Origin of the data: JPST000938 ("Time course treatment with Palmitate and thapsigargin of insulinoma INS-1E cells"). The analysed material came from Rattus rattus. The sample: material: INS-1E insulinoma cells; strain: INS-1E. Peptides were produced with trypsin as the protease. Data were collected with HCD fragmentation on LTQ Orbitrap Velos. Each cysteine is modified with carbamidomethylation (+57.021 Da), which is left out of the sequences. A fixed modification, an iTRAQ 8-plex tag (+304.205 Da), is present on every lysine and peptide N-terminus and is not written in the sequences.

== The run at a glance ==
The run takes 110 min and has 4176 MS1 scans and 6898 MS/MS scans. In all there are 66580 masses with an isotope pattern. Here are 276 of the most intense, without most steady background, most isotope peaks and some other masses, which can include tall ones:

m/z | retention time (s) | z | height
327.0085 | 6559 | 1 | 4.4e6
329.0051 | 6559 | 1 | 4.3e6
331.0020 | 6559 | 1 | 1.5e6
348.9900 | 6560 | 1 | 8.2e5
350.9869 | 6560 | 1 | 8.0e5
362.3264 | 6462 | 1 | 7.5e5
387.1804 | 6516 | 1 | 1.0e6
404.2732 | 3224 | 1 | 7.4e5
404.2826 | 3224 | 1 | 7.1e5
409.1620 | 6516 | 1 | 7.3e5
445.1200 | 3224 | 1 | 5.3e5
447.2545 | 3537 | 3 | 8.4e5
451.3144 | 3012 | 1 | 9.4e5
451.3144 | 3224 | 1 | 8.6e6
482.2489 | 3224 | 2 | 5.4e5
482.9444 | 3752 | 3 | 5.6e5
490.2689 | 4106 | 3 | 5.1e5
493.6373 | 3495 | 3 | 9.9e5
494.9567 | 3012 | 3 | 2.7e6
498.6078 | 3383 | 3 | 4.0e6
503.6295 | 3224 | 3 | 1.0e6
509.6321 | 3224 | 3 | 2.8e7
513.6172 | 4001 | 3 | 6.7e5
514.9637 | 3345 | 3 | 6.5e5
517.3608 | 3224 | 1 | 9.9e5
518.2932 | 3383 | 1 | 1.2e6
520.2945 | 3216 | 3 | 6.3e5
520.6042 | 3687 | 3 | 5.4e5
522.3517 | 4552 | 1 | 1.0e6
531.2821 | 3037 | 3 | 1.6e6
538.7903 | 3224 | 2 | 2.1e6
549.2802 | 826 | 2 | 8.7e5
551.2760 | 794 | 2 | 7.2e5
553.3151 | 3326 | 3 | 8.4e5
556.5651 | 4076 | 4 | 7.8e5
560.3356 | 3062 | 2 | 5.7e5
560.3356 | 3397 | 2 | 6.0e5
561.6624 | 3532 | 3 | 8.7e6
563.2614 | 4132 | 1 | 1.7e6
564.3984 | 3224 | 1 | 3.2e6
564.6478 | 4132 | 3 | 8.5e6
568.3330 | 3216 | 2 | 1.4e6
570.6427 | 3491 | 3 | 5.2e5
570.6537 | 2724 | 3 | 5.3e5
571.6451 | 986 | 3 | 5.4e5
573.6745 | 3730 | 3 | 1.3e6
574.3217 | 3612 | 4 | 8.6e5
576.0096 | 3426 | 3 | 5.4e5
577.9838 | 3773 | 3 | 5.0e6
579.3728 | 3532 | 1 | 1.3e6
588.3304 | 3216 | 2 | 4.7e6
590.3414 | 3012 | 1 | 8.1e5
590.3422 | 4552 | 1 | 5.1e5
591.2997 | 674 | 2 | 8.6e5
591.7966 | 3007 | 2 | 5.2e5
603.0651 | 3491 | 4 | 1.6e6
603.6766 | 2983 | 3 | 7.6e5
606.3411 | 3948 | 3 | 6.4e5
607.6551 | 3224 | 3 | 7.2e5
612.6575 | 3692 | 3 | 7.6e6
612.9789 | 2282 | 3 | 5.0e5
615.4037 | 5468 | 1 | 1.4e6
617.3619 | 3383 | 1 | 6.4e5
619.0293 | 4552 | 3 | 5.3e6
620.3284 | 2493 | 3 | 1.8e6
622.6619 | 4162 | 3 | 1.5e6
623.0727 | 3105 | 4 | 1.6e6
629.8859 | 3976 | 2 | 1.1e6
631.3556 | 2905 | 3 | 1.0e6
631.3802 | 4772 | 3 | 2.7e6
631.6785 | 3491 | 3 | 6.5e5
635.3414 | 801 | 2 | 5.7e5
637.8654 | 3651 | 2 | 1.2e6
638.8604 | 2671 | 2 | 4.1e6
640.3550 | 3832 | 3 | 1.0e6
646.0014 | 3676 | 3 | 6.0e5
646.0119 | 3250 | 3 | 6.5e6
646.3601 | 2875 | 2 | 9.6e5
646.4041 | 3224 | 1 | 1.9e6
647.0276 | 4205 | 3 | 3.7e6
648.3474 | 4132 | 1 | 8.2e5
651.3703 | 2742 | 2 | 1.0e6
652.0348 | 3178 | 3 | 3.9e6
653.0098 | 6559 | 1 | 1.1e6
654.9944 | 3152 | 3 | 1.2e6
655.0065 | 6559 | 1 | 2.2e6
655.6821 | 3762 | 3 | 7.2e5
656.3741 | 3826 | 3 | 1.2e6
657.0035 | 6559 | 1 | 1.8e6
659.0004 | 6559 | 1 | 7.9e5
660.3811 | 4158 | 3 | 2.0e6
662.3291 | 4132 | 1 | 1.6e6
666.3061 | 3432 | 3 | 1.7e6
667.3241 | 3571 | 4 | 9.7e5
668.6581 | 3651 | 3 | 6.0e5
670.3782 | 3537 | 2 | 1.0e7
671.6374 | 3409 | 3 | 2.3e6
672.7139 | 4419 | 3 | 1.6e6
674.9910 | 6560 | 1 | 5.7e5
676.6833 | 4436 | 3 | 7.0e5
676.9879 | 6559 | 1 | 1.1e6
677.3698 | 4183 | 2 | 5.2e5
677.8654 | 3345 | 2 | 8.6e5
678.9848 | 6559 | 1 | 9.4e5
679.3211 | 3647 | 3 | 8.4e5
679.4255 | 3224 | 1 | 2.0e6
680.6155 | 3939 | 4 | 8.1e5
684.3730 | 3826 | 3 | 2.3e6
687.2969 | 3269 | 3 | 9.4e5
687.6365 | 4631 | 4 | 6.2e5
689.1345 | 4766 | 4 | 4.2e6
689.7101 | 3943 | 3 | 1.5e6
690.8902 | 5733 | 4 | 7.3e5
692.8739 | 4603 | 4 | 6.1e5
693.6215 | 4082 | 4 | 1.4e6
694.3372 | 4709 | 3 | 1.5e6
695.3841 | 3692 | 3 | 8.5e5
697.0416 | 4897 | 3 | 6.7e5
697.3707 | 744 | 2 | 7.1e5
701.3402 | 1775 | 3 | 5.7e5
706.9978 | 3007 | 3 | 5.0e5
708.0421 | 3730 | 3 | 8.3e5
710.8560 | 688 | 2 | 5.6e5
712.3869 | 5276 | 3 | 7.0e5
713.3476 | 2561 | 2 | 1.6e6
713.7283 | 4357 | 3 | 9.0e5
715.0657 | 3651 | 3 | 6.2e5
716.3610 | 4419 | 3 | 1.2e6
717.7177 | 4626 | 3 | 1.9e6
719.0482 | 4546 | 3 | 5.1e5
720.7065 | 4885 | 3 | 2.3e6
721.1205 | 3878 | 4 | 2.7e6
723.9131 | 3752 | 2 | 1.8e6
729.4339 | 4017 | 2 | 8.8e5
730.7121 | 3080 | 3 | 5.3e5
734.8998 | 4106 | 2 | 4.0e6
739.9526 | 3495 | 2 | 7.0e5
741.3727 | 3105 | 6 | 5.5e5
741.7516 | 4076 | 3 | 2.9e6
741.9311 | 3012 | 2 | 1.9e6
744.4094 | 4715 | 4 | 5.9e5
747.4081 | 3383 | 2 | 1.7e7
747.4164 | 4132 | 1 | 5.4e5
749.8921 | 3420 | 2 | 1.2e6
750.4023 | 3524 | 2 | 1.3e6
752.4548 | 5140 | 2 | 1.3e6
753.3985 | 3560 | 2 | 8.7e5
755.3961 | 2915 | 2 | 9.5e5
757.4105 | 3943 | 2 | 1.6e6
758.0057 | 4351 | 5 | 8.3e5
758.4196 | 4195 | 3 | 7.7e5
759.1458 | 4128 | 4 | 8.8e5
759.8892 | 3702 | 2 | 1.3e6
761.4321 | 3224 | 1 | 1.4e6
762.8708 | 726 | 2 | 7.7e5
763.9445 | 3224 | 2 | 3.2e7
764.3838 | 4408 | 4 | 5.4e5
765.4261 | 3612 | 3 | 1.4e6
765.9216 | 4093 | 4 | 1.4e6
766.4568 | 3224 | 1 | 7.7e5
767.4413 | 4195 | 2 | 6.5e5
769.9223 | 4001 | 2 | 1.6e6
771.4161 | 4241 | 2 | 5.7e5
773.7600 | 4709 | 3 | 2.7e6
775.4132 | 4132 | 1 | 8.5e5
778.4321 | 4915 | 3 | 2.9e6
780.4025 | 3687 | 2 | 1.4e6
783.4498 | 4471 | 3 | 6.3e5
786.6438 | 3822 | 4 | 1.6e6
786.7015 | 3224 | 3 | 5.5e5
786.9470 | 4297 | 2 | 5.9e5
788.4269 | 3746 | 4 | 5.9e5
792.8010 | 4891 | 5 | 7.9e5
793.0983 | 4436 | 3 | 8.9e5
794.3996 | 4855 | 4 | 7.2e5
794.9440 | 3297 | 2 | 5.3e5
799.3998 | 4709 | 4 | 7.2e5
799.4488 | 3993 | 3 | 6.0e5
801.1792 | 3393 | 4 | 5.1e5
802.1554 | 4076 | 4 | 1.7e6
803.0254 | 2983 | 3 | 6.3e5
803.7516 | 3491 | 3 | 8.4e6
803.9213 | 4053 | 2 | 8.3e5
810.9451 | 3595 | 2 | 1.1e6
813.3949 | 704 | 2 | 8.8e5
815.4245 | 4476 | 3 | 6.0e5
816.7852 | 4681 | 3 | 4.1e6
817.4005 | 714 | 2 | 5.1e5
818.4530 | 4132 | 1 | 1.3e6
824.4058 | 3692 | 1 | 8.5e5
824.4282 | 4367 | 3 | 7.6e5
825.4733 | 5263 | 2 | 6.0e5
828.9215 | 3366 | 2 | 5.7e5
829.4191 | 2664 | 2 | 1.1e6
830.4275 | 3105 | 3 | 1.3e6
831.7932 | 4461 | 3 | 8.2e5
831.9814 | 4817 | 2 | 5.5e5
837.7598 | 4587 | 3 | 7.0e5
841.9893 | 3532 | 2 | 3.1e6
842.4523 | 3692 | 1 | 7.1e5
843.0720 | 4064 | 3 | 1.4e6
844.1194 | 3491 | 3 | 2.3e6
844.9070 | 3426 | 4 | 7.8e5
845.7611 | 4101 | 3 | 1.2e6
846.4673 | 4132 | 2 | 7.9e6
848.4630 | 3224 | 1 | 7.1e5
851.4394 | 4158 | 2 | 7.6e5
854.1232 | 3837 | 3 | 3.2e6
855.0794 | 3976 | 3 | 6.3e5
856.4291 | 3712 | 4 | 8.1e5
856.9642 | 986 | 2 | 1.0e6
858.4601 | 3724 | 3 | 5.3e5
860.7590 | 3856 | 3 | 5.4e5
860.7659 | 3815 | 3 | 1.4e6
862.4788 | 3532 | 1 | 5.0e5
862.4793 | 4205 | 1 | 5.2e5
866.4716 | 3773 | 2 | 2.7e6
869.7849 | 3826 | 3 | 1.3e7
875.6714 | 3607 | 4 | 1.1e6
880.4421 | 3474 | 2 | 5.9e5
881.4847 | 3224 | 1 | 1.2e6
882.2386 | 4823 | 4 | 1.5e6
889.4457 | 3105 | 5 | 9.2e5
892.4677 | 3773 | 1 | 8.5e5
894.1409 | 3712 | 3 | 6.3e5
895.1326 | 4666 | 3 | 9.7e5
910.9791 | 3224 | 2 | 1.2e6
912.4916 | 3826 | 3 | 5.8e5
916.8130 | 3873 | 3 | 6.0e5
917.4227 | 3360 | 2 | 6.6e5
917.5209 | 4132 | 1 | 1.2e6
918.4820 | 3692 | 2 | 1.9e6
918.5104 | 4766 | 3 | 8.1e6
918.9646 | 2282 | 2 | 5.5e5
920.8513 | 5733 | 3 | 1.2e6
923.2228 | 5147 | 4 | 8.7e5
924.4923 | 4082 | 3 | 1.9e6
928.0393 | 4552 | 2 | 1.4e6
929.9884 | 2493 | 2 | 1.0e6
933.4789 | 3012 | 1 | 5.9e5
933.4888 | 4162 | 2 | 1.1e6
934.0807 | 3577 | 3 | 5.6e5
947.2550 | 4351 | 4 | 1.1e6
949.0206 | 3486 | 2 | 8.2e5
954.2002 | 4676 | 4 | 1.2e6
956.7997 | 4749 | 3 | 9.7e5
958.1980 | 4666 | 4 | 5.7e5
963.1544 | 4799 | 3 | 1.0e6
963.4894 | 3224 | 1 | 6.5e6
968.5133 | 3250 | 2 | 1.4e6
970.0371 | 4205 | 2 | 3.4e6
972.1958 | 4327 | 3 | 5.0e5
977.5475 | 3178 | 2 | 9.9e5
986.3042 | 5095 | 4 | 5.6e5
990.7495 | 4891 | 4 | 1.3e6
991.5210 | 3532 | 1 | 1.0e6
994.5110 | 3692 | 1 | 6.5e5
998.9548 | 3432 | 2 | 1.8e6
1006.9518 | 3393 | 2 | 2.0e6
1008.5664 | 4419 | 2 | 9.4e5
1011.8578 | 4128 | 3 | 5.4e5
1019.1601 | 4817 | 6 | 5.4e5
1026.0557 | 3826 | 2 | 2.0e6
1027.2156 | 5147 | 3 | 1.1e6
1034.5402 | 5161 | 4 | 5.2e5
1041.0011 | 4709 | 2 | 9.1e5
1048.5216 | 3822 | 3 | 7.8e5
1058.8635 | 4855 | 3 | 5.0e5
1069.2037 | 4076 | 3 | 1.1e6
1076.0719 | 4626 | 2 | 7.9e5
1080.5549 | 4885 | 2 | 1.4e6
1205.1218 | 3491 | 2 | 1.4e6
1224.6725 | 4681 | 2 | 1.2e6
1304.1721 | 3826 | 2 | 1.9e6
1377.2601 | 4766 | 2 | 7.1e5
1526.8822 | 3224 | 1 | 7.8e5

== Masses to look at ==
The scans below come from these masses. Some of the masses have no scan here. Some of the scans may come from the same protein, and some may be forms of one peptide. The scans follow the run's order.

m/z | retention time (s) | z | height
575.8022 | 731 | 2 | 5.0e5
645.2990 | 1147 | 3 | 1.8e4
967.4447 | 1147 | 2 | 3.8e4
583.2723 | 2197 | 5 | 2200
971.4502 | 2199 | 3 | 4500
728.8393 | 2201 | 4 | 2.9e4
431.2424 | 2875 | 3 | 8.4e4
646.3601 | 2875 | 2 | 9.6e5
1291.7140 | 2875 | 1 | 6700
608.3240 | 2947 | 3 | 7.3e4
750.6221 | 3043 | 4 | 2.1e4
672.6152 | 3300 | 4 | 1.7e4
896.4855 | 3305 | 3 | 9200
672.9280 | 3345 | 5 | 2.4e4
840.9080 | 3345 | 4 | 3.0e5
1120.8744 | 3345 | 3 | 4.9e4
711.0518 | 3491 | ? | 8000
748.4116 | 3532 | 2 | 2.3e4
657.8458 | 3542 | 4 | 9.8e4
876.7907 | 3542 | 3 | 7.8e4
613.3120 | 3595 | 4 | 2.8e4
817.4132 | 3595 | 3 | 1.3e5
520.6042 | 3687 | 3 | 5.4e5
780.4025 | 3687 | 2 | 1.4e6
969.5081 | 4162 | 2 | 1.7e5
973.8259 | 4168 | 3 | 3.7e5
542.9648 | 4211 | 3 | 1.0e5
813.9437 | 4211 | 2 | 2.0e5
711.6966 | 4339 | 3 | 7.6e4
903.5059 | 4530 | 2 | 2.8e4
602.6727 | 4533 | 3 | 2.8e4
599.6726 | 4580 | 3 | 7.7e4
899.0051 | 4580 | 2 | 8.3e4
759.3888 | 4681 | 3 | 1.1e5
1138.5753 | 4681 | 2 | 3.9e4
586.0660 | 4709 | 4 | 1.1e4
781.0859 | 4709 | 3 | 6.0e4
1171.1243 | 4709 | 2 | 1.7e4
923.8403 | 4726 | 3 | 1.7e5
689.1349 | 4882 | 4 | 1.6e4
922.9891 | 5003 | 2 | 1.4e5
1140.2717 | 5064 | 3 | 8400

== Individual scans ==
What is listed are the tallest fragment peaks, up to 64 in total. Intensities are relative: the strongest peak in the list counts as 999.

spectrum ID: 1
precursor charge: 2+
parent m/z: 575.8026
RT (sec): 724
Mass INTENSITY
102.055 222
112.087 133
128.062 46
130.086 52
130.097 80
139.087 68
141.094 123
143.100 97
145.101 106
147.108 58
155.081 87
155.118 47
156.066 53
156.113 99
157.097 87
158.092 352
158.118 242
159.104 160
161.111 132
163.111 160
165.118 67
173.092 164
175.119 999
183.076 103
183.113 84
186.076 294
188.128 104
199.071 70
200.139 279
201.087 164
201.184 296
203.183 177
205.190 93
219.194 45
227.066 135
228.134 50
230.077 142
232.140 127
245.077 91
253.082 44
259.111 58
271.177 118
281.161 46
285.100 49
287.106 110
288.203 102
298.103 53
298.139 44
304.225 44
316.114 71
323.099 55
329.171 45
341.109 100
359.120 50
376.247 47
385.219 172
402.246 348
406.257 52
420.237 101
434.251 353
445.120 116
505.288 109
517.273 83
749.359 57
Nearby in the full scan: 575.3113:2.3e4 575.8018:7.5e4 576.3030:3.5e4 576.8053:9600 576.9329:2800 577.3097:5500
Best match: EAEDNIR (0.80); alternatively EAEDNLR (0.20)
From: Asparagine--tRNA ligase, cytoplasmic (Nars1, F1LPV0, Rattus norvegicus)
Annotated peaks for the first candidate:
102.055  Imm-E
112.087  Imm-R-17
158.092  y1-17
175.119  y1
271.177  y2-17
288.203  y2
298.103  AED-18 internal
316.114  AED internal
341.109  EDN-18 internal
359.120  EDN internal
385.219  y3-17
402.246  y3
406.257  a1
434.251  b1
505.288  b2
517.273  y4
749.359  b4

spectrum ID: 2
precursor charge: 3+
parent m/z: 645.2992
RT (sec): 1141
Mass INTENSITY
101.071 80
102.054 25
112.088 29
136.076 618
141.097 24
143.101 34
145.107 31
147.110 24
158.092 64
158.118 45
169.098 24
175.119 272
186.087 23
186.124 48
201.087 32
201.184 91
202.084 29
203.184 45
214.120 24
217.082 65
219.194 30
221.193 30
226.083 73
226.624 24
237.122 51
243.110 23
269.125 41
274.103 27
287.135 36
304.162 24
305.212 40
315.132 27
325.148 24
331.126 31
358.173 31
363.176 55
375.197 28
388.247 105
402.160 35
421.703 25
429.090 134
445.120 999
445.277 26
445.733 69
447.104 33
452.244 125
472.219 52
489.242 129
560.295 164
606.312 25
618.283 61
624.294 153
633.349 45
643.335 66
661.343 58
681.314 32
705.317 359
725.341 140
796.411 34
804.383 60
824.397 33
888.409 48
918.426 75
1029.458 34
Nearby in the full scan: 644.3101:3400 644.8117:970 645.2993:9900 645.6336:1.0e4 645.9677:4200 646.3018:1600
Best match: M[Oxidation]GDTYQNVSENAER (0.99)
From: E3 ubiquitin-protein ligase TRIM21 (Trim21, D4ACF2, Rattus norvegicus)
Annotated peaks:
101.071  Imm-Q
102.054  Imm-E
112.088  Imm-R-17
136.076  Imm-Y
158.092  y1-17
175.119  y1
186.087  NA internal
186.124  NV-28 internal
201.087  AE internal
214.120  NV internal
217.082  DT internal
243.110  QN internal
274.103  GDT internal
287.135  y2-17
304.162  y2
305.212  whole tag
315.132  ENA internal
331.126  SEN internal
358.173  y3-17
375.197  y3
402.160  SENA internal
445.277  b2-64
452.244  b1
472.219  y4-17
489.242  y4
560.295  b3-64
618.283  y5
624.294  b3
661.343  b4-64
705.317  y6
725.341  b4
804.383  y7
824.397  b5-64
888.409  b5
918.426  y8
1029.458  y9-17

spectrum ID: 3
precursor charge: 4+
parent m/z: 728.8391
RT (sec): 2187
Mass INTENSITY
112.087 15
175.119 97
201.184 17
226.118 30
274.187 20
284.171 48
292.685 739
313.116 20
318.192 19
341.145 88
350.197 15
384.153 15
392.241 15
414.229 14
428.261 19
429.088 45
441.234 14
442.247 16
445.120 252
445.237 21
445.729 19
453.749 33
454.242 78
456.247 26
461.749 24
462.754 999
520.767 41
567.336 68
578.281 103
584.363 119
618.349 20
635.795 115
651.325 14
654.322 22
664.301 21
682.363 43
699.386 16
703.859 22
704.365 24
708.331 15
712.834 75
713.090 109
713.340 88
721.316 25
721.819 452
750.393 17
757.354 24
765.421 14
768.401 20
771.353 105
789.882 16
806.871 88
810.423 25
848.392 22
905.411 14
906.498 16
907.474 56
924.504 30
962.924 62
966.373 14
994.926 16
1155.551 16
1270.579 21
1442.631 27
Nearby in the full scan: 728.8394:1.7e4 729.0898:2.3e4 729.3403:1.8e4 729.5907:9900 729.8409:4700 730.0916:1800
Best match: SSRFEEDDGDVAM[Oxidation]NDPQDGPRVR (0.99)
From: Nuclear RNA export factor 1 (Nxf1, O88984, Rattus norvegicus)
Annotated peaks:
112.087  Imm-R-17
175.119  y1
226.118  PQ internal
274.187  y2
284.171  y5-17^2+
292.685  y5^2+
318.192  b3^2+
341.145  DPQ internal
350.197  y6^2+
392.241  b1
414.229  y7^2+
453.749  y8-18^2+
454.242  y8-17^2+
456.247  b5^2+
462.754  y8^2+
520.767  b6^2+
567.336  y5-17
578.281  b7^2+
584.363  y5
618.349  b3-17
635.795  b8^2+
651.325  PQDGPR internal
664.301  b9^2+
682.363  y6-17
699.386  y6
712.834  p-64^4+
713.090  p-64^4+ M+1
713.340  p-64^4+ M+2
721.819  b10^2+
765.421  b4-17
771.353  b11^2+
806.871  b12^2+
810.423  y7-17
906.498  y8-18
907.474  y8-17
924.504  y8
994.926  b15^2+
1155.551  b7
1270.579  b8
1442.631  b10

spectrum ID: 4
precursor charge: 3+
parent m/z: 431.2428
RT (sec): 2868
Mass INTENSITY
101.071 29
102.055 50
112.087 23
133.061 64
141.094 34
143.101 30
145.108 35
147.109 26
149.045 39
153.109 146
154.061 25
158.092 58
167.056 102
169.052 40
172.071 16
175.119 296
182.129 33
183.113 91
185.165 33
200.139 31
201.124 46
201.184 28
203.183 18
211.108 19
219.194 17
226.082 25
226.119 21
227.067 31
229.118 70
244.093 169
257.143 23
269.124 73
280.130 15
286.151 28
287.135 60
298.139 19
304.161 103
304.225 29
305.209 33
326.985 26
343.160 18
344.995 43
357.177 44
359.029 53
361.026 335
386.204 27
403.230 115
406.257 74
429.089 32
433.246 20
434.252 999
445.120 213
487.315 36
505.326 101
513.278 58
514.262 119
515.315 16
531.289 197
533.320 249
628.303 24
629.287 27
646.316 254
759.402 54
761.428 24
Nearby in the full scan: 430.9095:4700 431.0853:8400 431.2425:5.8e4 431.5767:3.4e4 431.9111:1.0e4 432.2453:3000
Best match: EVLDQVER (0.99)
From: Proto-oncogene tyrosine-protein kinase Src (Src, Q9WUD9, Rattus norvegicus)
Annotated peaks:
101.071  Imm-Q
102.055  Imm-E
112.087  Imm-R-17
158.092  y1-17
175.119  y1
201.124  LD-28 internal
229.118  LD internal
244.093  DQ internal
257.143  y4-18^2+
286.151  y2-18
287.135  y2-17
304.161  y2
305.209  whole tag
343.160  DQV internal
357.177  LDQ internal
386.204  y3-17
403.230  y3
406.257  a1
434.252  b1
505.326  a2
513.278  y4-18
514.262  y4-17
515.315  b2-18
531.289  y4
533.320  b2
628.303  y5-18
629.287  y5-17
646.316  y5
759.402  y6
761.428  b4

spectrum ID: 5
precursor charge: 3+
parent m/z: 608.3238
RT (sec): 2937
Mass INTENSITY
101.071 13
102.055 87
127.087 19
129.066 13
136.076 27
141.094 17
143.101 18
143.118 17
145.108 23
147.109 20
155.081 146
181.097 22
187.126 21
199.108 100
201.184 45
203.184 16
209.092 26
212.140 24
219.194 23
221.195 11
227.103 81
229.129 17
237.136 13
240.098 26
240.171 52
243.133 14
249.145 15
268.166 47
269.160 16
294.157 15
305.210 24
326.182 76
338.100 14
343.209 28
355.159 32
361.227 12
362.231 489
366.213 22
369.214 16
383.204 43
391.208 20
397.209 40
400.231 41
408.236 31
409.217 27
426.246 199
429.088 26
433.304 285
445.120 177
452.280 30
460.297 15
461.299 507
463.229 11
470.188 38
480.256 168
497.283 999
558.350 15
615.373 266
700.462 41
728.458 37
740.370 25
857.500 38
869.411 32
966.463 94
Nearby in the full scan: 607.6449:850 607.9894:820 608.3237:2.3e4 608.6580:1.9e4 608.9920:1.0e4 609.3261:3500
Best match: GVPGIEPEQDPGPRA (0.99)
From: Biogenesis of lysosome-related organelles complex 1 subunit 3 (Bloc1s3, D4A3V6, Rattus norvegicus)
Annotated peaks:
101.071  Imm-Q
102.055  Imm-E
127.087  PG-28 internal
155.081  PG internal
199.108  EP-28 internal
209.092  EP-18 internal
227.103  EP internal
229.129  y2-17
243.133  IE internal
249.145  y5^2+
268.166  PGI internal
305.210  whole tag
326.182  y3-17
343.209  y3
355.159  PEQ internal
362.231  b1
383.204  y4-17
397.209  PGIE internal
400.231  y4
408.236  PGPR internal
433.304  a2
461.299  b2
470.188  PEQD internal
480.256  y5-17
497.283  y5
558.350  b3
615.373  b4
700.462  a5
728.458  b5
740.370  y7
857.500  b6
869.411  y8
966.463  y9

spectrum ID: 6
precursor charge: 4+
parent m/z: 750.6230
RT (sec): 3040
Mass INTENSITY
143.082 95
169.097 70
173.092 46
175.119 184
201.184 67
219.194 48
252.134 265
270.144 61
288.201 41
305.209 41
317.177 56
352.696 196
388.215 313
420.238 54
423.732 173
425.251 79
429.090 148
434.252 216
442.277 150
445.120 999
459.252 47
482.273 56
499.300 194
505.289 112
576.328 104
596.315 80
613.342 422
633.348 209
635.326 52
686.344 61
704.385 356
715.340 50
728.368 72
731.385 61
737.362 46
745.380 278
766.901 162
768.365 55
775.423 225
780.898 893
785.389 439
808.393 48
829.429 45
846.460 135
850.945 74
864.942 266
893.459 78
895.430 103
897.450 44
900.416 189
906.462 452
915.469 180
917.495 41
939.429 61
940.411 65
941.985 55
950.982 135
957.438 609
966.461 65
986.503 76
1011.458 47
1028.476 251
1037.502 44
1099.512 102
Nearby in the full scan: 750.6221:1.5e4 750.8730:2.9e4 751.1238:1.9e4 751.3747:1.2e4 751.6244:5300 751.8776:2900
Best match: EAAGAAAASAEREAPATAAAGDGDNGPGLR (0.99)
From: protein acetyllysine N-acetyltransferase (Sirt1, A0A8I6AMW7, Rattus norvegicus)
Annotated peaks:
143.082  AA internal
169.097  AP internal
173.092  AT internal
175.119  y1
252.134  PAT-18 internal
270.144  PAT internal
288.201  y2
305.209  whole tag
425.251  y4-17
434.252  b1
442.277  y4
482.273  y5-17
499.300  y5
505.289  b2
576.328  b3
596.315  y6-17
613.342  y6
633.348  b4
704.385  b5
728.368  y7
745.380  b13^2+
768.365  y8-17
775.423  b6
780.898  b14^2+
785.389  y8
829.429  b15^2+
846.460  b7
864.942  b16^2+
900.416  y9
906.462  b17-18^2+
915.469  b17^2+
917.495  b8
939.429  y10-18
940.411  y10-17
941.985  b18-18^2+
950.982  b18^2+
957.438  y10
986.503  b19^2+
1011.458  y11-17
1028.476  y11
1099.512  y12

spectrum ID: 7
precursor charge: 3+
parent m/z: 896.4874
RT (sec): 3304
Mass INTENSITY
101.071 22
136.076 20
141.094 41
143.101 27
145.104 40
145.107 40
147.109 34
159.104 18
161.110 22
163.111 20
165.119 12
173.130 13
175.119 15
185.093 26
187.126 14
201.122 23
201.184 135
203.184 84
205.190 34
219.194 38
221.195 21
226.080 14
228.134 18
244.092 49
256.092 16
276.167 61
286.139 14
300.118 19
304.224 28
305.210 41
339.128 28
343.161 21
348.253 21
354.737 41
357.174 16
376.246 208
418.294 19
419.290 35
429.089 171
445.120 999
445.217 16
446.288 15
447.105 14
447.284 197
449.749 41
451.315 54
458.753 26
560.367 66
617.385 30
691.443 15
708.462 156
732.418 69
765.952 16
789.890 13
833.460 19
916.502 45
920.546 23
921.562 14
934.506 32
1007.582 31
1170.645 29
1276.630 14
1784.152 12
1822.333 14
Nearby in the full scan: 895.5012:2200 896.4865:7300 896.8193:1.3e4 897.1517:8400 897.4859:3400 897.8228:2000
Best match: AAIGDTTVQDIQYSPDTRK (0.99)
From: Phenazine biosynthesis-like domain-containing protein (Pbld, Q68G31, Rattus norvegicus)
Annotated peaks:
101.071  Imm-Q
136.076  Imm-Y
286.139  IGD internal
300.118  SPD internal
305.210  whole tag
343.161  VQD internal
348.253  a1
354.737  y3^2+
357.174  QDI internal
376.246  b1
419.290  a2
447.284  b2
451.315  y1
560.367  b3
617.385  b4
691.443  y3-17
708.462  y3
732.418  b5
833.460  b6
916.502  b7-18
920.546  y5
921.562  y5 M+1
934.506  b7
1007.582  y6
1170.645  y7
1276.630  b10

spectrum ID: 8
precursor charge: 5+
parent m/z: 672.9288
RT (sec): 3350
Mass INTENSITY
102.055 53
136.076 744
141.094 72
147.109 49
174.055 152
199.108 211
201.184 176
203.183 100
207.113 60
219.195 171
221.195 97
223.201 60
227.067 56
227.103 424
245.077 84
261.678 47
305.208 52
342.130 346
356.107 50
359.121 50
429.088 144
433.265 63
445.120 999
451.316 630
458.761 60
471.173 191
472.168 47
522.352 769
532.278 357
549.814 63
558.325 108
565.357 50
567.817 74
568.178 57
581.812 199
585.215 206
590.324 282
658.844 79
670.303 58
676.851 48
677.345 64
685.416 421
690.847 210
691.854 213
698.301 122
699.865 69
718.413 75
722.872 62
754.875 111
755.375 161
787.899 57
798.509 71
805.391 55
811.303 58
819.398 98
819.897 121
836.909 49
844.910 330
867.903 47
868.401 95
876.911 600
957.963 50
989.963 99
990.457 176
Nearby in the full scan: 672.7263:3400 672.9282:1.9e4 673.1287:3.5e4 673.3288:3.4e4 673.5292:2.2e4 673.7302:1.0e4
Best match: QREPTM[Oxidation]VW[Dioxidation]QEDPEPEDENLYAK (0.90)
From: NADH dehydrogenase [ubiquinone] 1 beta subcomplex subunit 11, mitochondrial (Ndufb11, A6JZT7, Rattus norvegicus)
Annotated peaks:
102.055  Imm-E
136.076  Imm-Y
199.108  PT internal
227.067  ED-18 internal
227.103  EP internal
245.077  ED internal
261.678  y2^2+
305.208  whole tag
342.130  EDP internal
359.121  DEN internal
433.265  b1
451.316  y1
458.761  b5^2+
471.173  EDPE internal
472.168  EDPE internal M+1
522.352  y2
532.278  b6^2+
581.812  b7^2+
585.215  PEDEN internal
685.416  y3
690.847  b8^2+
691.854  y9^2+
698.301  PEDENL internal
718.413  b3
754.875  b9^2+
755.375  b9^2+ M+1
798.509  y4
819.398  b10^2+
819.897  b10^2+ M+1
867.903  b11-18^2+
868.401  b11-17^2+
876.911  b11^2+
989.963  b13^2+
990.457  b13^2+ M+1

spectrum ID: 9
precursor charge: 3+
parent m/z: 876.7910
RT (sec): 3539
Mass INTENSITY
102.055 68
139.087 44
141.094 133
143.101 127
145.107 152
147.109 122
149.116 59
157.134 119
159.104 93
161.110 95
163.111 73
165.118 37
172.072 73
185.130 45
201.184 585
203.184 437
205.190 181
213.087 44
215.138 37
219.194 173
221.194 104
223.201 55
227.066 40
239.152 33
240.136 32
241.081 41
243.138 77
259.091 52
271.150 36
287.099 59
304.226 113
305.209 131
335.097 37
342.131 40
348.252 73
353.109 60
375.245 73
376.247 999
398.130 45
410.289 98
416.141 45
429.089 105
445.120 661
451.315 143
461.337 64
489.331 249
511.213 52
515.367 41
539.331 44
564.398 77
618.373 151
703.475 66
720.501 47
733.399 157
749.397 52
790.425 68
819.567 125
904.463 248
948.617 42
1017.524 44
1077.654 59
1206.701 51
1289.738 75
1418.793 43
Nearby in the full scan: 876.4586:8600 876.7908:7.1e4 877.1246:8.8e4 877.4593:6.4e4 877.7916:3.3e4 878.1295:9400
Best match: AIEDGNLEEM[Oxidation]EEEVRLK (0.99)
From: a variant or close relative of SWI/SNF-related matrix-associated actin-dependent regulator of chromatin subfamily A member 4 (Smarca4, Q8K1P7, Rattus norvegicus)
Annotated peaks:
102.055  Imm-E
287.099  DGN internal
305.209  whole tag
348.252  a1
376.247  b1
410.289  y4^2+
416.141  EDGN internal
451.315  y1
461.337  a2
489.331  b2
539.331  y6^2+
564.398  y2
618.373  b3
703.475  y3-17
720.501  y3
733.399  b4
790.425  b5
819.567  y4
904.463  b6
948.617  y5
1077.654  y6
1206.701  y7
1289.738  y8-64

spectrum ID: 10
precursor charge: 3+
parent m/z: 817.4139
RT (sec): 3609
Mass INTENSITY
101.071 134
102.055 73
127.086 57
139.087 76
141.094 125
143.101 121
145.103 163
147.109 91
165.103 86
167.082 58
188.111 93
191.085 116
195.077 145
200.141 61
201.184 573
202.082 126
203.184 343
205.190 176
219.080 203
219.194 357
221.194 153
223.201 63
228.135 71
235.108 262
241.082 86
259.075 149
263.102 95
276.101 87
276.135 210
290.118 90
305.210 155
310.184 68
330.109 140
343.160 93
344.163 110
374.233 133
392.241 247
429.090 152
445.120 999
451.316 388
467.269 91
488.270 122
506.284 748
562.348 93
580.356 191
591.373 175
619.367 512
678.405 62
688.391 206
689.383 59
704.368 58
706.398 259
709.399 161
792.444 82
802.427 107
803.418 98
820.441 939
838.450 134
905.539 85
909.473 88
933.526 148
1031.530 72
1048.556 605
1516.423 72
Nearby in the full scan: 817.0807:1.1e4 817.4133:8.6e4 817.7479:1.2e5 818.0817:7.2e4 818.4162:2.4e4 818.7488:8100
Best match: SNLSNIDFQM[Oxidation]AAEEEK (0.99)
From: Adenylosuccinate lyase (Adsl, A6HSY1, Rattus norvegicus)
Annotated peaks:
101.071  Imm-Q
102.055  Imm-E
191.085  M[Oxidation]A-28 internal
200.141  NL-28 internal
202.082  SN internal
219.080  M[Oxidation]A internal
228.135  NL internal
235.108  DF-28 internal
263.102  DF internal
276.101  QM[Oxidation] internal
276.135  FQ internal
290.118  M[Oxidation]AA internal
305.210  whole tag
343.160  NID internal
392.241  b1
451.316  y1
488.270  b2-18
506.284  b2
562.348  y2-18
580.356  y2
591.373  a3
619.367  b3
678.405  a4
688.391  b4-18
706.398  b4
709.399  y3
792.444  a5
802.427  b5-18
803.418  b5-17
820.441  b5
838.450  y4
905.539  a6
909.473  y5
933.526  b6
1031.530  b7-17
1048.556  b7

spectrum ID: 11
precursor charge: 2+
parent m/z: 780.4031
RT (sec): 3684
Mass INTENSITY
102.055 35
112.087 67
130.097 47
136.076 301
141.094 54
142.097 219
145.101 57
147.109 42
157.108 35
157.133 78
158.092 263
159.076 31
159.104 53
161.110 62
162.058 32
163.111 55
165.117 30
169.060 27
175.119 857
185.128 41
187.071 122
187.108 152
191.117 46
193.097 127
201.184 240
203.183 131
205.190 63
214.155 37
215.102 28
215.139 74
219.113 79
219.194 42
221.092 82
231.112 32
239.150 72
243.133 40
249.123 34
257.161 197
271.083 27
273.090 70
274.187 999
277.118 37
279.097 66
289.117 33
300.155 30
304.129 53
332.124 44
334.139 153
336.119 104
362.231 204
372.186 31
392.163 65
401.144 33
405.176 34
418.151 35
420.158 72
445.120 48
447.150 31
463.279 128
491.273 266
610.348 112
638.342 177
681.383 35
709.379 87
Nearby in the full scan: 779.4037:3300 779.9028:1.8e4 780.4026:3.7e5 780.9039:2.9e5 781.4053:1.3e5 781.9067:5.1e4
Best match: GEFAIEGYDVR (0.99)
From: Src kinase-associated phosphoprotein 2 (Skap2, Q920G0, Rattus norvegicus)
Annotated peaks:
102.055  Imm-E
112.087  Imm-R-17
136.076  Imm-Y
157.108  y1-18
157.133  AI-28 internal
158.092  y1-17
159.076  EG-28 internal
169.060  EG-18 internal
175.119  y1
185.128  AI internal
187.071  EG internal
187.108  DV-28 internal
191.117  FA-28 internal
193.097  GY-28 internal
215.102  DV internal
215.139  IE-28 internal
219.113  FA internal
221.092  GY internal
243.133  IE internal
249.123  EF-28 internal
257.161  y2-17
274.187  y2
277.118  EF internal
279.097  YD internal
300.155  IEG internal
336.119  GYD internal
362.231  b1
372.186  y3-17
463.279  a2
491.273  b2
610.348  a3
638.342  b3
681.383  a4
709.379  b4

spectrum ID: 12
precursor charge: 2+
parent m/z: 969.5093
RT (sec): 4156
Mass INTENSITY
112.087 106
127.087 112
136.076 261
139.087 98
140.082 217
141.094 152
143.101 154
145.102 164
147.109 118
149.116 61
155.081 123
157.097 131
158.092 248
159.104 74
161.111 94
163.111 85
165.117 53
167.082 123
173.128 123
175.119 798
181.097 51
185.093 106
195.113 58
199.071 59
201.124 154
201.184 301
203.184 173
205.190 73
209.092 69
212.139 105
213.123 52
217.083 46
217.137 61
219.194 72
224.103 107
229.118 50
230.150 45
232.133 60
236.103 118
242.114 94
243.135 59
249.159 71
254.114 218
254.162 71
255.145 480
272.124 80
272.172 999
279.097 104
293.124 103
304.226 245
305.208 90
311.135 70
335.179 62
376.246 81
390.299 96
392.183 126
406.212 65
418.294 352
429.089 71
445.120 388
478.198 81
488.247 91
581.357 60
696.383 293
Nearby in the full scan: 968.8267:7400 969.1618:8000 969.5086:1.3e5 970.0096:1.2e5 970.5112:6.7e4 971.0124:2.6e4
Best match: LYDLAGPSSLESEPR (0.90)
From: ARFGEF family member 3 (Arfgef3, A0A8I5ZMK5, Rattus norvegicus)
Annotated peaks:
112.087  Imm-R-17
136.076  Imm-Y
158.092  y1-17
175.119  y1
224.103  GPS-18 internal
242.114  GPS internal
254.114  PSS-18 internal
254.162  y2-18
255.145  y2-17
272.124  PSS internal
272.172  y2
305.208  whole tag
390.299  a1
392.183  YDL internal
418.294  b1
488.247  y4
581.357  b2
696.383  b3

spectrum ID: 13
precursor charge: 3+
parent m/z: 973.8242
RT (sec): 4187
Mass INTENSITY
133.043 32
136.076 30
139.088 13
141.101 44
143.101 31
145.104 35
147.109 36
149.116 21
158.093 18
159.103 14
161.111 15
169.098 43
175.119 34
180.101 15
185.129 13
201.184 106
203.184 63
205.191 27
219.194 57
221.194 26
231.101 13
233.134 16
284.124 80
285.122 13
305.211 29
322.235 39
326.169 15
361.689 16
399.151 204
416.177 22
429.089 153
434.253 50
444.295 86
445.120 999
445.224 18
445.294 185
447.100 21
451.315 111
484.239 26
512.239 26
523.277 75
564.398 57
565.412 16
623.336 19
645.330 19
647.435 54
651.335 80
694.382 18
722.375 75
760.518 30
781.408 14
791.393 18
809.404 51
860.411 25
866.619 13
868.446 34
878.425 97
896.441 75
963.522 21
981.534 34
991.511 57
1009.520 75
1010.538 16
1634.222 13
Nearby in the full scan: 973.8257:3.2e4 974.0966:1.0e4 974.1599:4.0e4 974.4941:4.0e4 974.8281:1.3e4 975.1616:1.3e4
Best match: W[Dioxidation]QASSLPADDLCTENAIM[Oxidation]LK (0.35)
From: Cytoplasmic dynein 1 heavy chain 1 (Dync1h1, P38650, Rattus norvegicus), if the peptide is right
Annotated peaks:
133.043  Imm-C(cam)
284.124  PAD internal
285.122  PAD internal M+1
305.211  whole tag
399.151  PADD internal
416.177  TENA internal
451.315  y1
512.239  PADDL internal
523.277  b1
564.398  y2
623.336  a2
647.435  y3-64
651.335  b2
694.382  a3
722.375  b3
760.518  y4-64
781.408  a4
791.393  b4-18
809.404  b4
868.446  a5
878.425  b5-18
896.441  b5
981.534  a6
991.511  b6-18
1009.520  b6
1010.538  b6 M+1

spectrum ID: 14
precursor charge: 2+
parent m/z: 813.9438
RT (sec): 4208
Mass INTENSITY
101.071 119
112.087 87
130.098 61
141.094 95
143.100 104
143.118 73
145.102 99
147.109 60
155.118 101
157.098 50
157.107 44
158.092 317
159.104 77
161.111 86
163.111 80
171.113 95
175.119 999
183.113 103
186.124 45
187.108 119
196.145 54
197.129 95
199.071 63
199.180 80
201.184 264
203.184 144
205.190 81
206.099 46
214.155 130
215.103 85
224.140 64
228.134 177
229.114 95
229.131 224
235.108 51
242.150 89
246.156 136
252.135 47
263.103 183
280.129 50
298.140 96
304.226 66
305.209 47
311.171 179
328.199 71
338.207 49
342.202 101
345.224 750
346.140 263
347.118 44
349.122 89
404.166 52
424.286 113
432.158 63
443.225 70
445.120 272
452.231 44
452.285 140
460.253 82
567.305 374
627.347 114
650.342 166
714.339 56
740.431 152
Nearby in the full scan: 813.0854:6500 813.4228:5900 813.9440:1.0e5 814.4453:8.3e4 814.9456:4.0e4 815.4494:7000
Best match: FDM[Oxidation]VQLIDVAR (0.99)
From: Serine/threonine-protein kinase A-Raf (Araf, P14056, Rattus norvegicus)
Annotated peaks:
101.071  Imm-Q
112.087  Imm-R-17
157.107  y1-18
158.092  y1-17
175.119  y1
229.131  y2-17
246.156  y2
305.209  whole tag
328.199  y3-17
342.202  LID internal
345.224  y3
424.286  a1
443.225  y4-17
452.285  b1
460.253  y4
567.305  b2
650.342  b3-64
714.339  b3

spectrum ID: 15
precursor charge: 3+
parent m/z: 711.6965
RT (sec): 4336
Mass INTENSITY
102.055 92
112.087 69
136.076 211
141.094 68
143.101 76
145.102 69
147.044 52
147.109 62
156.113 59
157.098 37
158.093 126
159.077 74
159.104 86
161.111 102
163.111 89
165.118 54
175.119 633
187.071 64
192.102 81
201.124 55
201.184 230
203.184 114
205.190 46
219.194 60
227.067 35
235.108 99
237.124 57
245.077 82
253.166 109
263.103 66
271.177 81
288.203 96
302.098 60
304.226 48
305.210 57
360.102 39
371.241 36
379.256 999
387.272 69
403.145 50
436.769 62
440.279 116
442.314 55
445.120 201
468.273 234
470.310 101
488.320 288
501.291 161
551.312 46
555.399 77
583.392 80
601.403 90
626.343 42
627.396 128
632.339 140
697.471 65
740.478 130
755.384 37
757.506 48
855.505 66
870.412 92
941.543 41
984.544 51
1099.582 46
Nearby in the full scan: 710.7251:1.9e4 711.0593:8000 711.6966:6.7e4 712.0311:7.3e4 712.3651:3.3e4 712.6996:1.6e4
Best match: YTGEDFDEDLRTVLR (0.99)
From: Cytoplasmic dynein 1 heavy chain 1 (Dync1h1, P38650, Rattus norvegicus)
Annotated peaks:
102.055  Imm-E
112.087  Imm-R-17
136.076  Imm-Y
158.093  y1-17
159.077  TG internal
175.119  y1
187.071  GE internal
201.124  TV internal
227.067  ED-18 internal
235.108  DF-28 internal
245.077  ED internal
263.103  DF internal
271.177  y2-17
288.203  y2
302.098  GED internal
305.210  whole tag
360.102  DED internal
371.241  LRT internal
379.256  y6^2+
387.272  y3
403.145  TGED internal
436.769  y7^2+
440.279  a1
468.273  b1
470.310  y4-18
488.320  y4
501.291  y8^2+
551.312  b2-18
626.343  b3
627.396  y5-17
632.339  y10^2+
740.478  y6-17
755.384  b4
757.506  y6
855.505  y7-17
870.412  b5
984.544  y8-17
1099.582  y9-17

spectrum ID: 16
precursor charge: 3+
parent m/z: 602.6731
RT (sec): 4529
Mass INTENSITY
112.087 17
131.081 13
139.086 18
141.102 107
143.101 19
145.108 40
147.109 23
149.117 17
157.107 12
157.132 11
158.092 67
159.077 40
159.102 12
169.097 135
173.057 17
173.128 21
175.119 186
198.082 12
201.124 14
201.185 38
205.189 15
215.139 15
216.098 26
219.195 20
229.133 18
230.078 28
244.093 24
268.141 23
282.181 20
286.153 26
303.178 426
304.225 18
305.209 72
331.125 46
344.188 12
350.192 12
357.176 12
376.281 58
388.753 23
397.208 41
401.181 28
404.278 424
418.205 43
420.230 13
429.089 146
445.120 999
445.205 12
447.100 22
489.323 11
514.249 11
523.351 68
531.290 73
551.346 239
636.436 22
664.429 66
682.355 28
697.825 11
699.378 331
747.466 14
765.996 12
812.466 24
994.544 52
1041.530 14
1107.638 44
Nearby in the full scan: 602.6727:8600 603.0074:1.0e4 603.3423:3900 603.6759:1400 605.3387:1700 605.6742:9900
Best match: VFLTGGDLPALDGAR (0.99)
From: Gamma-aminobutyric acid type B receptor subunit 1 (Gabbr1, Q9Z0U4, Rattus norvegicus)
Annotated peaks:
112.087  Imm-R-17
131.081  TG-28 internal
141.102  PA-28 internal
157.107  y1-18
158.092  y1-17
159.077  TG internal
169.097  PA internal
173.057  GD internal
175.119  y1
215.139  LT internal
216.098  TGG internal
229.133  y2-17
230.078  GGD internal
244.093  DGA internal
282.181  LPA internal
286.153  y3-17
303.178  y3
305.209  whole tag
331.125  TGGD internal
350.192  y7^2+
357.176  ALDG internal
376.281  a1
397.208  DLPA internal
401.181  y4-17
404.278  b1
418.205  y4
523.351  a2
531.290  y5
551.346  b2
636.436  a3
664.429  b3
682.355  y7-17
699.378  y7
747.466  b4-18
812.466  y8
994.544  b7
1041.530  y11
1107.638  b8

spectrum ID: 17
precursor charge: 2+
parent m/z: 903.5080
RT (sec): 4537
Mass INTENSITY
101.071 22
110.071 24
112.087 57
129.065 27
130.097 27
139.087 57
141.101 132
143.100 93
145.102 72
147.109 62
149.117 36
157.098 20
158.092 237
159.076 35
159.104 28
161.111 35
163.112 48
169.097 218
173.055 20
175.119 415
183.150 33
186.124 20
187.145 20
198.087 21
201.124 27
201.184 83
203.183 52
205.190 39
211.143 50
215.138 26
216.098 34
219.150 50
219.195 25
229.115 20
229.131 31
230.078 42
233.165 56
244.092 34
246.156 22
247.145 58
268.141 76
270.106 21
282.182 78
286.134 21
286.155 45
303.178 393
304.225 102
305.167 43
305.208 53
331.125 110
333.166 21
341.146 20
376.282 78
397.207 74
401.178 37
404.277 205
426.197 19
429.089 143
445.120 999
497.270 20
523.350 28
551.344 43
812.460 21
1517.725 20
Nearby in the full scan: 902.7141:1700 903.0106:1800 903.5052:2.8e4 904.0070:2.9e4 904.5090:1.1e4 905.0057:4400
The same neutral mass as scan 16, in a different charge state and at about the same time. Recurring here: that scan's b1, b2, y1, y3 and y8.
Best match: VFLTGGDLPALDGAR (0.90)
From: Gamma-aminobutyric acid type B receptor subunit 1 (Gabbr1, Q9Z0U4, Rattus norvegicus)
Annotated peaks:
112.087  Imm-R-17
158.092  y1-17
175.119  y1
198.087  TGG-18 internal
216.098  TGG internal
229.131  y2-17
230.078  GGD internal
244.092  DGA internal
246.156  y2
282.182  LPA internal
286.155  y3-17
303.178  y3
305.208  whole tag
331.125  TGGD internal
376.282  a1
397.207  DLPA internal
401.178  y4-17
404.277  b1
523.350  a2
551.344  b2
812.460  y8

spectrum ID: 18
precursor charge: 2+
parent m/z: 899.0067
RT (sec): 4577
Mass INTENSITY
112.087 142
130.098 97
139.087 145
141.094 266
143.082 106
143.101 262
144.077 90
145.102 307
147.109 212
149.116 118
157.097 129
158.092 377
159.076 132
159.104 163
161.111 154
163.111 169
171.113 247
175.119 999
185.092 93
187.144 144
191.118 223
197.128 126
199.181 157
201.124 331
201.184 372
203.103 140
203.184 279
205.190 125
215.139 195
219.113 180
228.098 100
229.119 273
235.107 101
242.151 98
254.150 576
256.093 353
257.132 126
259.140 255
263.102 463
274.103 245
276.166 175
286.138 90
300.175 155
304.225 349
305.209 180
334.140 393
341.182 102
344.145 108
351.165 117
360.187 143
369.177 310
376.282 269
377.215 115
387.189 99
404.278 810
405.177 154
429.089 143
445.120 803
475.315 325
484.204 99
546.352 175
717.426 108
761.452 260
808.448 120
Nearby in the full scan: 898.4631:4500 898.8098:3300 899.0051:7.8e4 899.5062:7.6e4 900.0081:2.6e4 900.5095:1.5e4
Best match: VAAFDLDGTLITTR (0.99)
From: Polynucleotide kinase 3'-phosphatase (Pnkp, A0A0G2JUH4, Rattus norvegicus)
Annotated peaks:
112.087  Imm-R-17
158.092  y1-17
175.119  y1
256.093  DGT-18 internal
259.140  y2-17
274.103  DGT internal
276.166  y2
286.138  LDG internal
305.209  whole tag
334.140  AFD internal
344.145  DLD internal
360.187  y3-17
376.282  a1
377.215  y3
387.189  LDGT internal
404.278  b1
405.177  AAFD internal
475.315  b2
546.352  b3
761.452  y7
808.448  b5

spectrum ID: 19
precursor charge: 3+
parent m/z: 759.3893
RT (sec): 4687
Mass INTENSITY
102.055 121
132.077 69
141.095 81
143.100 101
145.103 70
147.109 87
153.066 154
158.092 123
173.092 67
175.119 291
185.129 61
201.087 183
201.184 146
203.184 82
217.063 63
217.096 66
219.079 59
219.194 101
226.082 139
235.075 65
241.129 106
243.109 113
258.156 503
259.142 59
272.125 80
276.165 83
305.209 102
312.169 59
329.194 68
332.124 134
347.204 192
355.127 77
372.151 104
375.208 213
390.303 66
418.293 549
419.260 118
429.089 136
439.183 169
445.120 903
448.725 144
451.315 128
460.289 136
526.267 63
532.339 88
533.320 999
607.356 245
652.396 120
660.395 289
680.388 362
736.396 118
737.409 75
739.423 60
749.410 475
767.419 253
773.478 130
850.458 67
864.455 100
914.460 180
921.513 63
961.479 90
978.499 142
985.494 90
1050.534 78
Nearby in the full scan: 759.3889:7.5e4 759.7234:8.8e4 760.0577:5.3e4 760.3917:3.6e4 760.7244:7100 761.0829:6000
Best match: LDFSM[Oxidation]AEALNQEFLATR (0.99)
From: Peripherin (Prph, P21807, Rattus norvegicus)
Annotated peaks:
102.055  Imm-E
158.092  y1-17
173.092  AT internal
175.119  y1
185.129  AL internal
201.087  AE internal
217.063  SM[Oxidation]-18 internal
219.079  M[Oxidation]A internal
235.075  SM[Oxidation] internal
243.109  NQ internal
258.156  y2-18
259.142  y2-17
272.125  AEA internal
276.165  y2
305.209  whole tag
329.194  y3-18
347.204  y3
372.151  NQE internal
390.303  a1
418.293  b1
460.289  y4
533.320  b2
607.356  y5
652.396  a3
680.388  b3
736.396  y6
737.409  y6 M+1
739.423  a4
749.410  b4-18
767.419  b4
850.458  b5-64
864.455  y7
914.460  b5
961.479  y8-17
978.499  y8
985.494  b6
1050.534  b7-64

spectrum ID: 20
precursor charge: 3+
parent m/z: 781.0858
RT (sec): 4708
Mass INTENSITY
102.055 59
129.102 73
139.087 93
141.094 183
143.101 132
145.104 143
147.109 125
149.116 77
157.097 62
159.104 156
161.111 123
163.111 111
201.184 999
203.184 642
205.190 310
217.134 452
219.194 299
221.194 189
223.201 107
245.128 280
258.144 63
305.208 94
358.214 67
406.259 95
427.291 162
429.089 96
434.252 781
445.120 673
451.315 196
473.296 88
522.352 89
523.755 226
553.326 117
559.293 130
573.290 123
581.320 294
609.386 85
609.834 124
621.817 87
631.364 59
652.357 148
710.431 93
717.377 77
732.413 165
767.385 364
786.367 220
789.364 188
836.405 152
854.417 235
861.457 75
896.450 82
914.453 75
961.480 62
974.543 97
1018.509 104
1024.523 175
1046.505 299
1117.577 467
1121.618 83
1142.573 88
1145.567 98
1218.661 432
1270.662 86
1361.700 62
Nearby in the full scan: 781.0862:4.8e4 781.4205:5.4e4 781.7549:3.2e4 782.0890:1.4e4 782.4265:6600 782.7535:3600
Best match: EFADSLGVPFLETSAK with a sodium ion in place of a proton (+21.982 Da); the site is not settled (0.90)
From: Ras-related protein Rab-1B (Rab1b, P10536, Rattus norvegicus)
Annotated peaks:
102.055  Imm-E
258.144  SLG internal
305.208  whole tag
358.214  PFL internal
406.259  a1
434.252  b1
451.315  y1
522.352  y2
553.326  a2
581.320  b2
609.386  y3
609.834  y8^2+
652.357  b3
710.431  y4
767.385  b4
836.405  b5-18
854.417  b5
861.457  y5
974.543  y6
1024.523  b7
1121.618  y7
1218.661  y8

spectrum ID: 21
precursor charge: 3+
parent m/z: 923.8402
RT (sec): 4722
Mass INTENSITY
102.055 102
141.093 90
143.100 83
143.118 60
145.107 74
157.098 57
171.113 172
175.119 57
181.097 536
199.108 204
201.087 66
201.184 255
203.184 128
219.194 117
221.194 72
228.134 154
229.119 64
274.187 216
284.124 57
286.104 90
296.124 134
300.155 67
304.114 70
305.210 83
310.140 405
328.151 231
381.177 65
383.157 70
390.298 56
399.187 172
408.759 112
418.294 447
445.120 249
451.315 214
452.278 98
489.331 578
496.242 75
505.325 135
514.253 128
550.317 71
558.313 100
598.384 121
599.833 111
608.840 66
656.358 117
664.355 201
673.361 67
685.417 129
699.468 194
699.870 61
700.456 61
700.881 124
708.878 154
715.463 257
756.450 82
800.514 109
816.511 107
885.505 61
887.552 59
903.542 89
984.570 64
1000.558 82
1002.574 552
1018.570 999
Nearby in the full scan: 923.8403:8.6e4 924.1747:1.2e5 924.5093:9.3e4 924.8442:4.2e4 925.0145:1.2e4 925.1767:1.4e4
Best match: LAP[Oxidation]ITSDPTEAAAVGAVEASFK (0.70)
From: Pyruvate kinase (A0ABK0LH17, Rattus norvegicus), if the peptide is right
Annotated peaks:
102.055  Imm-E
228.134  AVG internal
286.104  TSD-18 internal
300.155  AVE internal
304.114  TSD internal
305.210  whole tag
310.140  PTE-18 internal
328.151  PTE internal
390.298  a1
399.187  PTEA internal
418.294  b1
451.315  y1
489.331  b2
598.384  y2
685.417  y3
715.463  b4
756.450  y4
816.511  b5
885.505  y5
903.542  b6
984.570  y6
1000.558  b7-18
1018.570  b7

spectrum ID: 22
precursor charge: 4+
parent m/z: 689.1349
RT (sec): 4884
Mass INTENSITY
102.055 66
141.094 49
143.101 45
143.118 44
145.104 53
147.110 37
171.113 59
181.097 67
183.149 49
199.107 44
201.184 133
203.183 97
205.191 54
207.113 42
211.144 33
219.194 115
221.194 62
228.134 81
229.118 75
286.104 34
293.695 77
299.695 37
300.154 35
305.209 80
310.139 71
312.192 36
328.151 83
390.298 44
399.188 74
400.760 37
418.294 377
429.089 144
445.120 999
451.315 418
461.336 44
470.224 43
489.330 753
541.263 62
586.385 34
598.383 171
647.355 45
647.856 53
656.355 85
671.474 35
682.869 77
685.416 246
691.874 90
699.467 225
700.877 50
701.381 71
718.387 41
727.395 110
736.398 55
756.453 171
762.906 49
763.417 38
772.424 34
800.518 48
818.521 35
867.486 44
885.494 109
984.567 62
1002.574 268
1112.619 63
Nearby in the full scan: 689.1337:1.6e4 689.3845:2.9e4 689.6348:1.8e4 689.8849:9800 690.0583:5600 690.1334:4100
Best match: LAPITSDPTEAAAVGAVEASFK (0.99)
From: Pyruvate kinase (A0ABK0LH17, Rattus norvegicus)
Annotated peaks:
102.055  Imm-E
143.118  AV-28 internal
171.113  AV internal
181.097  PT-18 internal
183.149  PI-28 internal
199.107  PT internal
211.144  PI internal
228.134  AVG internal
229.118  VE internal
299.695  y2^2+
300.154  AVE internal
305.209  whole tag
310.139  PTE-18 internal
312.192  PIT internal
328.151  PTE internal
390.298  a1
399.188  PTEA internal
418.294  b1
451.315  y1
461.336  a2
470.224  PTEAA internal
489.330  b2
541.263  PTEAAA internal
586.385  b3
598.383  y2
671.474  a4
685.416  y3
699.467  b4
756.453  y4
800.518  b5
867.486  y5-18
885.494  y5
984.567  y6
1002.574  b7
1112.619  y8

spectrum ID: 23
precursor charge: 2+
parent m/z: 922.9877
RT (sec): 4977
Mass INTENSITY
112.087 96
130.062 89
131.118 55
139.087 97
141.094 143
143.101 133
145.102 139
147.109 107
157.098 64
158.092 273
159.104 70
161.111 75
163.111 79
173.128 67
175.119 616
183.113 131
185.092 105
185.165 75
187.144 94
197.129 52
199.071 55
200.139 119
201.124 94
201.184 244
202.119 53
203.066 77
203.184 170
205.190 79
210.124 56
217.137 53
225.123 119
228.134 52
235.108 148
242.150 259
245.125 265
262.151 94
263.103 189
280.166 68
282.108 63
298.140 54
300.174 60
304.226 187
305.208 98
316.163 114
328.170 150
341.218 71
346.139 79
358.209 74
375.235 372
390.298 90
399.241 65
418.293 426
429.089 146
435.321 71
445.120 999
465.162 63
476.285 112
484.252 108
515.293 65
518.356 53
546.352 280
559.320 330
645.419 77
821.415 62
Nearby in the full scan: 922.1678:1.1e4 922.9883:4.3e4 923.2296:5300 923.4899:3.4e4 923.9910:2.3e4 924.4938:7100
Best match: unidentified

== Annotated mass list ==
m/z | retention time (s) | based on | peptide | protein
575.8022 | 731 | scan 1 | EAEDNIR (I or L uncertain) | Nars1
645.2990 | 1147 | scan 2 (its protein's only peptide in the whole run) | M[Oxidation]GDTYQNVSENAER | Trim21 (rests on one peptide)
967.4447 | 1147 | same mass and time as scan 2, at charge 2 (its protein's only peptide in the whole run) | M[Oxidation]GDTYQNVSENAER | Trim21 (rests on one peptide)
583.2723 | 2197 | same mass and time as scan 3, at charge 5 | SSRFEEDDGDVAM[Oxidation]NDPQDGPRVR | Nxf1
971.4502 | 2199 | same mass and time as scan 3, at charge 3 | SSRFEEDDGDVAM[Oxidation]NDPQDGPRVR | Nxf1
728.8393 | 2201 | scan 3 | SSRFEEDDGDVAM[Oxidation]NDPQDGPRVR | Nxf1
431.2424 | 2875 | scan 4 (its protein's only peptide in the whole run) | EVLDQVER | Src (rests on one peptide)
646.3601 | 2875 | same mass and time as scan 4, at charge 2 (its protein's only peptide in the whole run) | EVLDQVER | Src (rests on one peptide)
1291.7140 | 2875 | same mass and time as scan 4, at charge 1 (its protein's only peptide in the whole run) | EVLDQVER | Src (rests on one peptide)
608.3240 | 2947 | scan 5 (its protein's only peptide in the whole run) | GVPGIEPEQDPGPRA | Bloc1s3 (rests on one peptide)
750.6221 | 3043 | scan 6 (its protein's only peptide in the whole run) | EAAGAAAASAEREAPATAAAGDGDNGPGLR | Sirt1 (rests on one peptide)
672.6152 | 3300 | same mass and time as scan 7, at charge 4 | AAIGDTTVQDIQYSPDTRK | Pbld
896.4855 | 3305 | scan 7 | AAIGDTTVQDIQYSPDTRK | Pbld
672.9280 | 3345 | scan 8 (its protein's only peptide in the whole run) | QREPTM[Oxidation]VW[Dioxidation]QEDPEPEDENLYAK | Ndufb11 (rests on one peptide)
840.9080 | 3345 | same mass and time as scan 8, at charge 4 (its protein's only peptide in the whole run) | QREPTM[Oxidation]VW[Dioxidation]QEDPEPEDENLYAK | Ndufb11 (rests on one peptide)
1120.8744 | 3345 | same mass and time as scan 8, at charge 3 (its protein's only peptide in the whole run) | QREPTM[Oxidation]VW[Dioxidation]QEDPEPEDENLYAK | Ndufb11 (rests on one peptide)
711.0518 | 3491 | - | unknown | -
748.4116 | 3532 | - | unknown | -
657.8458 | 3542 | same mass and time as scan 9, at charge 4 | AIEDGNLEEM[Oxidation]EEEVRLK | a variant or close relative of Smarca4
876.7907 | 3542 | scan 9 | AIEDGNLEEM[Oxidation]EEEVRLK | a variant or close relative of Smarca4
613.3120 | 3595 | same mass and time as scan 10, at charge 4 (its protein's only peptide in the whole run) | SNLSNIDFQM[Oxidation]AAEEEK | Adsl (rests on one peptide)
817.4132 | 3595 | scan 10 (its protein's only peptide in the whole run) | SNLSNIDFQM[Oxidation]AAEEEK | Adsl (rests on one peptide)
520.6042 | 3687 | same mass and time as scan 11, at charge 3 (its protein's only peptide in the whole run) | GEFAIEGYDVR | Skap2 (rests on one peptide)
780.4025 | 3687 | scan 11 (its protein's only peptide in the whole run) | GEFAIEGYDVR | Skap2 (rests on one peptide)
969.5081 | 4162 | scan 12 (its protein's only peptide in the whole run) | LYDLAGPSSLESEPR | Arfgef3 (rests on one peptide)
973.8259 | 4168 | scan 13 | W[Dioxidation]QASSLPADDLCTENAIM[Oxidation]LK (only a guess) | Dync1h1, if the peptide is right
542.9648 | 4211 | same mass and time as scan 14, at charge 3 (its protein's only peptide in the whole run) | FDM[Oxidation]VQLIDVAR | Araf (rests on one peptide)
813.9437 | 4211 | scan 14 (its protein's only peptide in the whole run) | FDM[Oxidation]VQLIDVAR | Araf (rests on one peptide)
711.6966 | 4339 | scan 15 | YTGEDFDEDLRTVLR | Dync1h1
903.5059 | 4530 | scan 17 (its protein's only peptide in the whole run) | VFLTGGDLPALDGAR | Gabbr1 (rests on one peptide)
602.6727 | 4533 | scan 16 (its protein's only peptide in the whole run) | VFLTGGDLPALDGAR | Gabbr1 (rests on one peptide)
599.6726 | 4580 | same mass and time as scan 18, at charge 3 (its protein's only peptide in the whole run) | VAAFDLDGTLITTR | Pnkp (rests on one peptide)
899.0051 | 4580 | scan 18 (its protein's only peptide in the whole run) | VAAFDLDGTLITTR | Pnkp (rests on one peptide)
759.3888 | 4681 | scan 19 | LDFSM[Oxidation]AEALNQEFLATR | Prph
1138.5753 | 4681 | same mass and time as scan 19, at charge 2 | LDFSM[Oxidation]AEALNQEFLATR | Prph
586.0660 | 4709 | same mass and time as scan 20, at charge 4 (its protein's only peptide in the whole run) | EFADSLGVPFLETSAK plus a sodium ion in place of a proton (+21.982 Da), site not determined | Rab1b (rests on one peptide)
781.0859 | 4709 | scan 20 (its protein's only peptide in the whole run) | EFADSLGVPFLETSAK with a sodium ion in place of a proton (+21.982 Da) (unlocalised) | Rab1b (rests on one peptide)
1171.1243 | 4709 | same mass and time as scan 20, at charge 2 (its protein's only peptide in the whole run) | EFADSLGVPFLETSAK and a sodium ion in place of a proton (+21.982 Da), position not fixed by the fragments | Rab1b (rests on one peptide)
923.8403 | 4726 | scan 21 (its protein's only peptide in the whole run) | LAP[Oxidation]ITSDPTEAAAVGAVEASFK (uncertain) | Pyruvate kinase (A0ABK0LH17), if the peptide is right (rests on one peptide)
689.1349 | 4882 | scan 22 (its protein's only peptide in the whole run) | LAPITSDPTEAAAVGAVEASFK | Pyruvate kinase (A0ABK0LH17) (rests on one peptide)
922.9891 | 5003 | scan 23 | unknown | -
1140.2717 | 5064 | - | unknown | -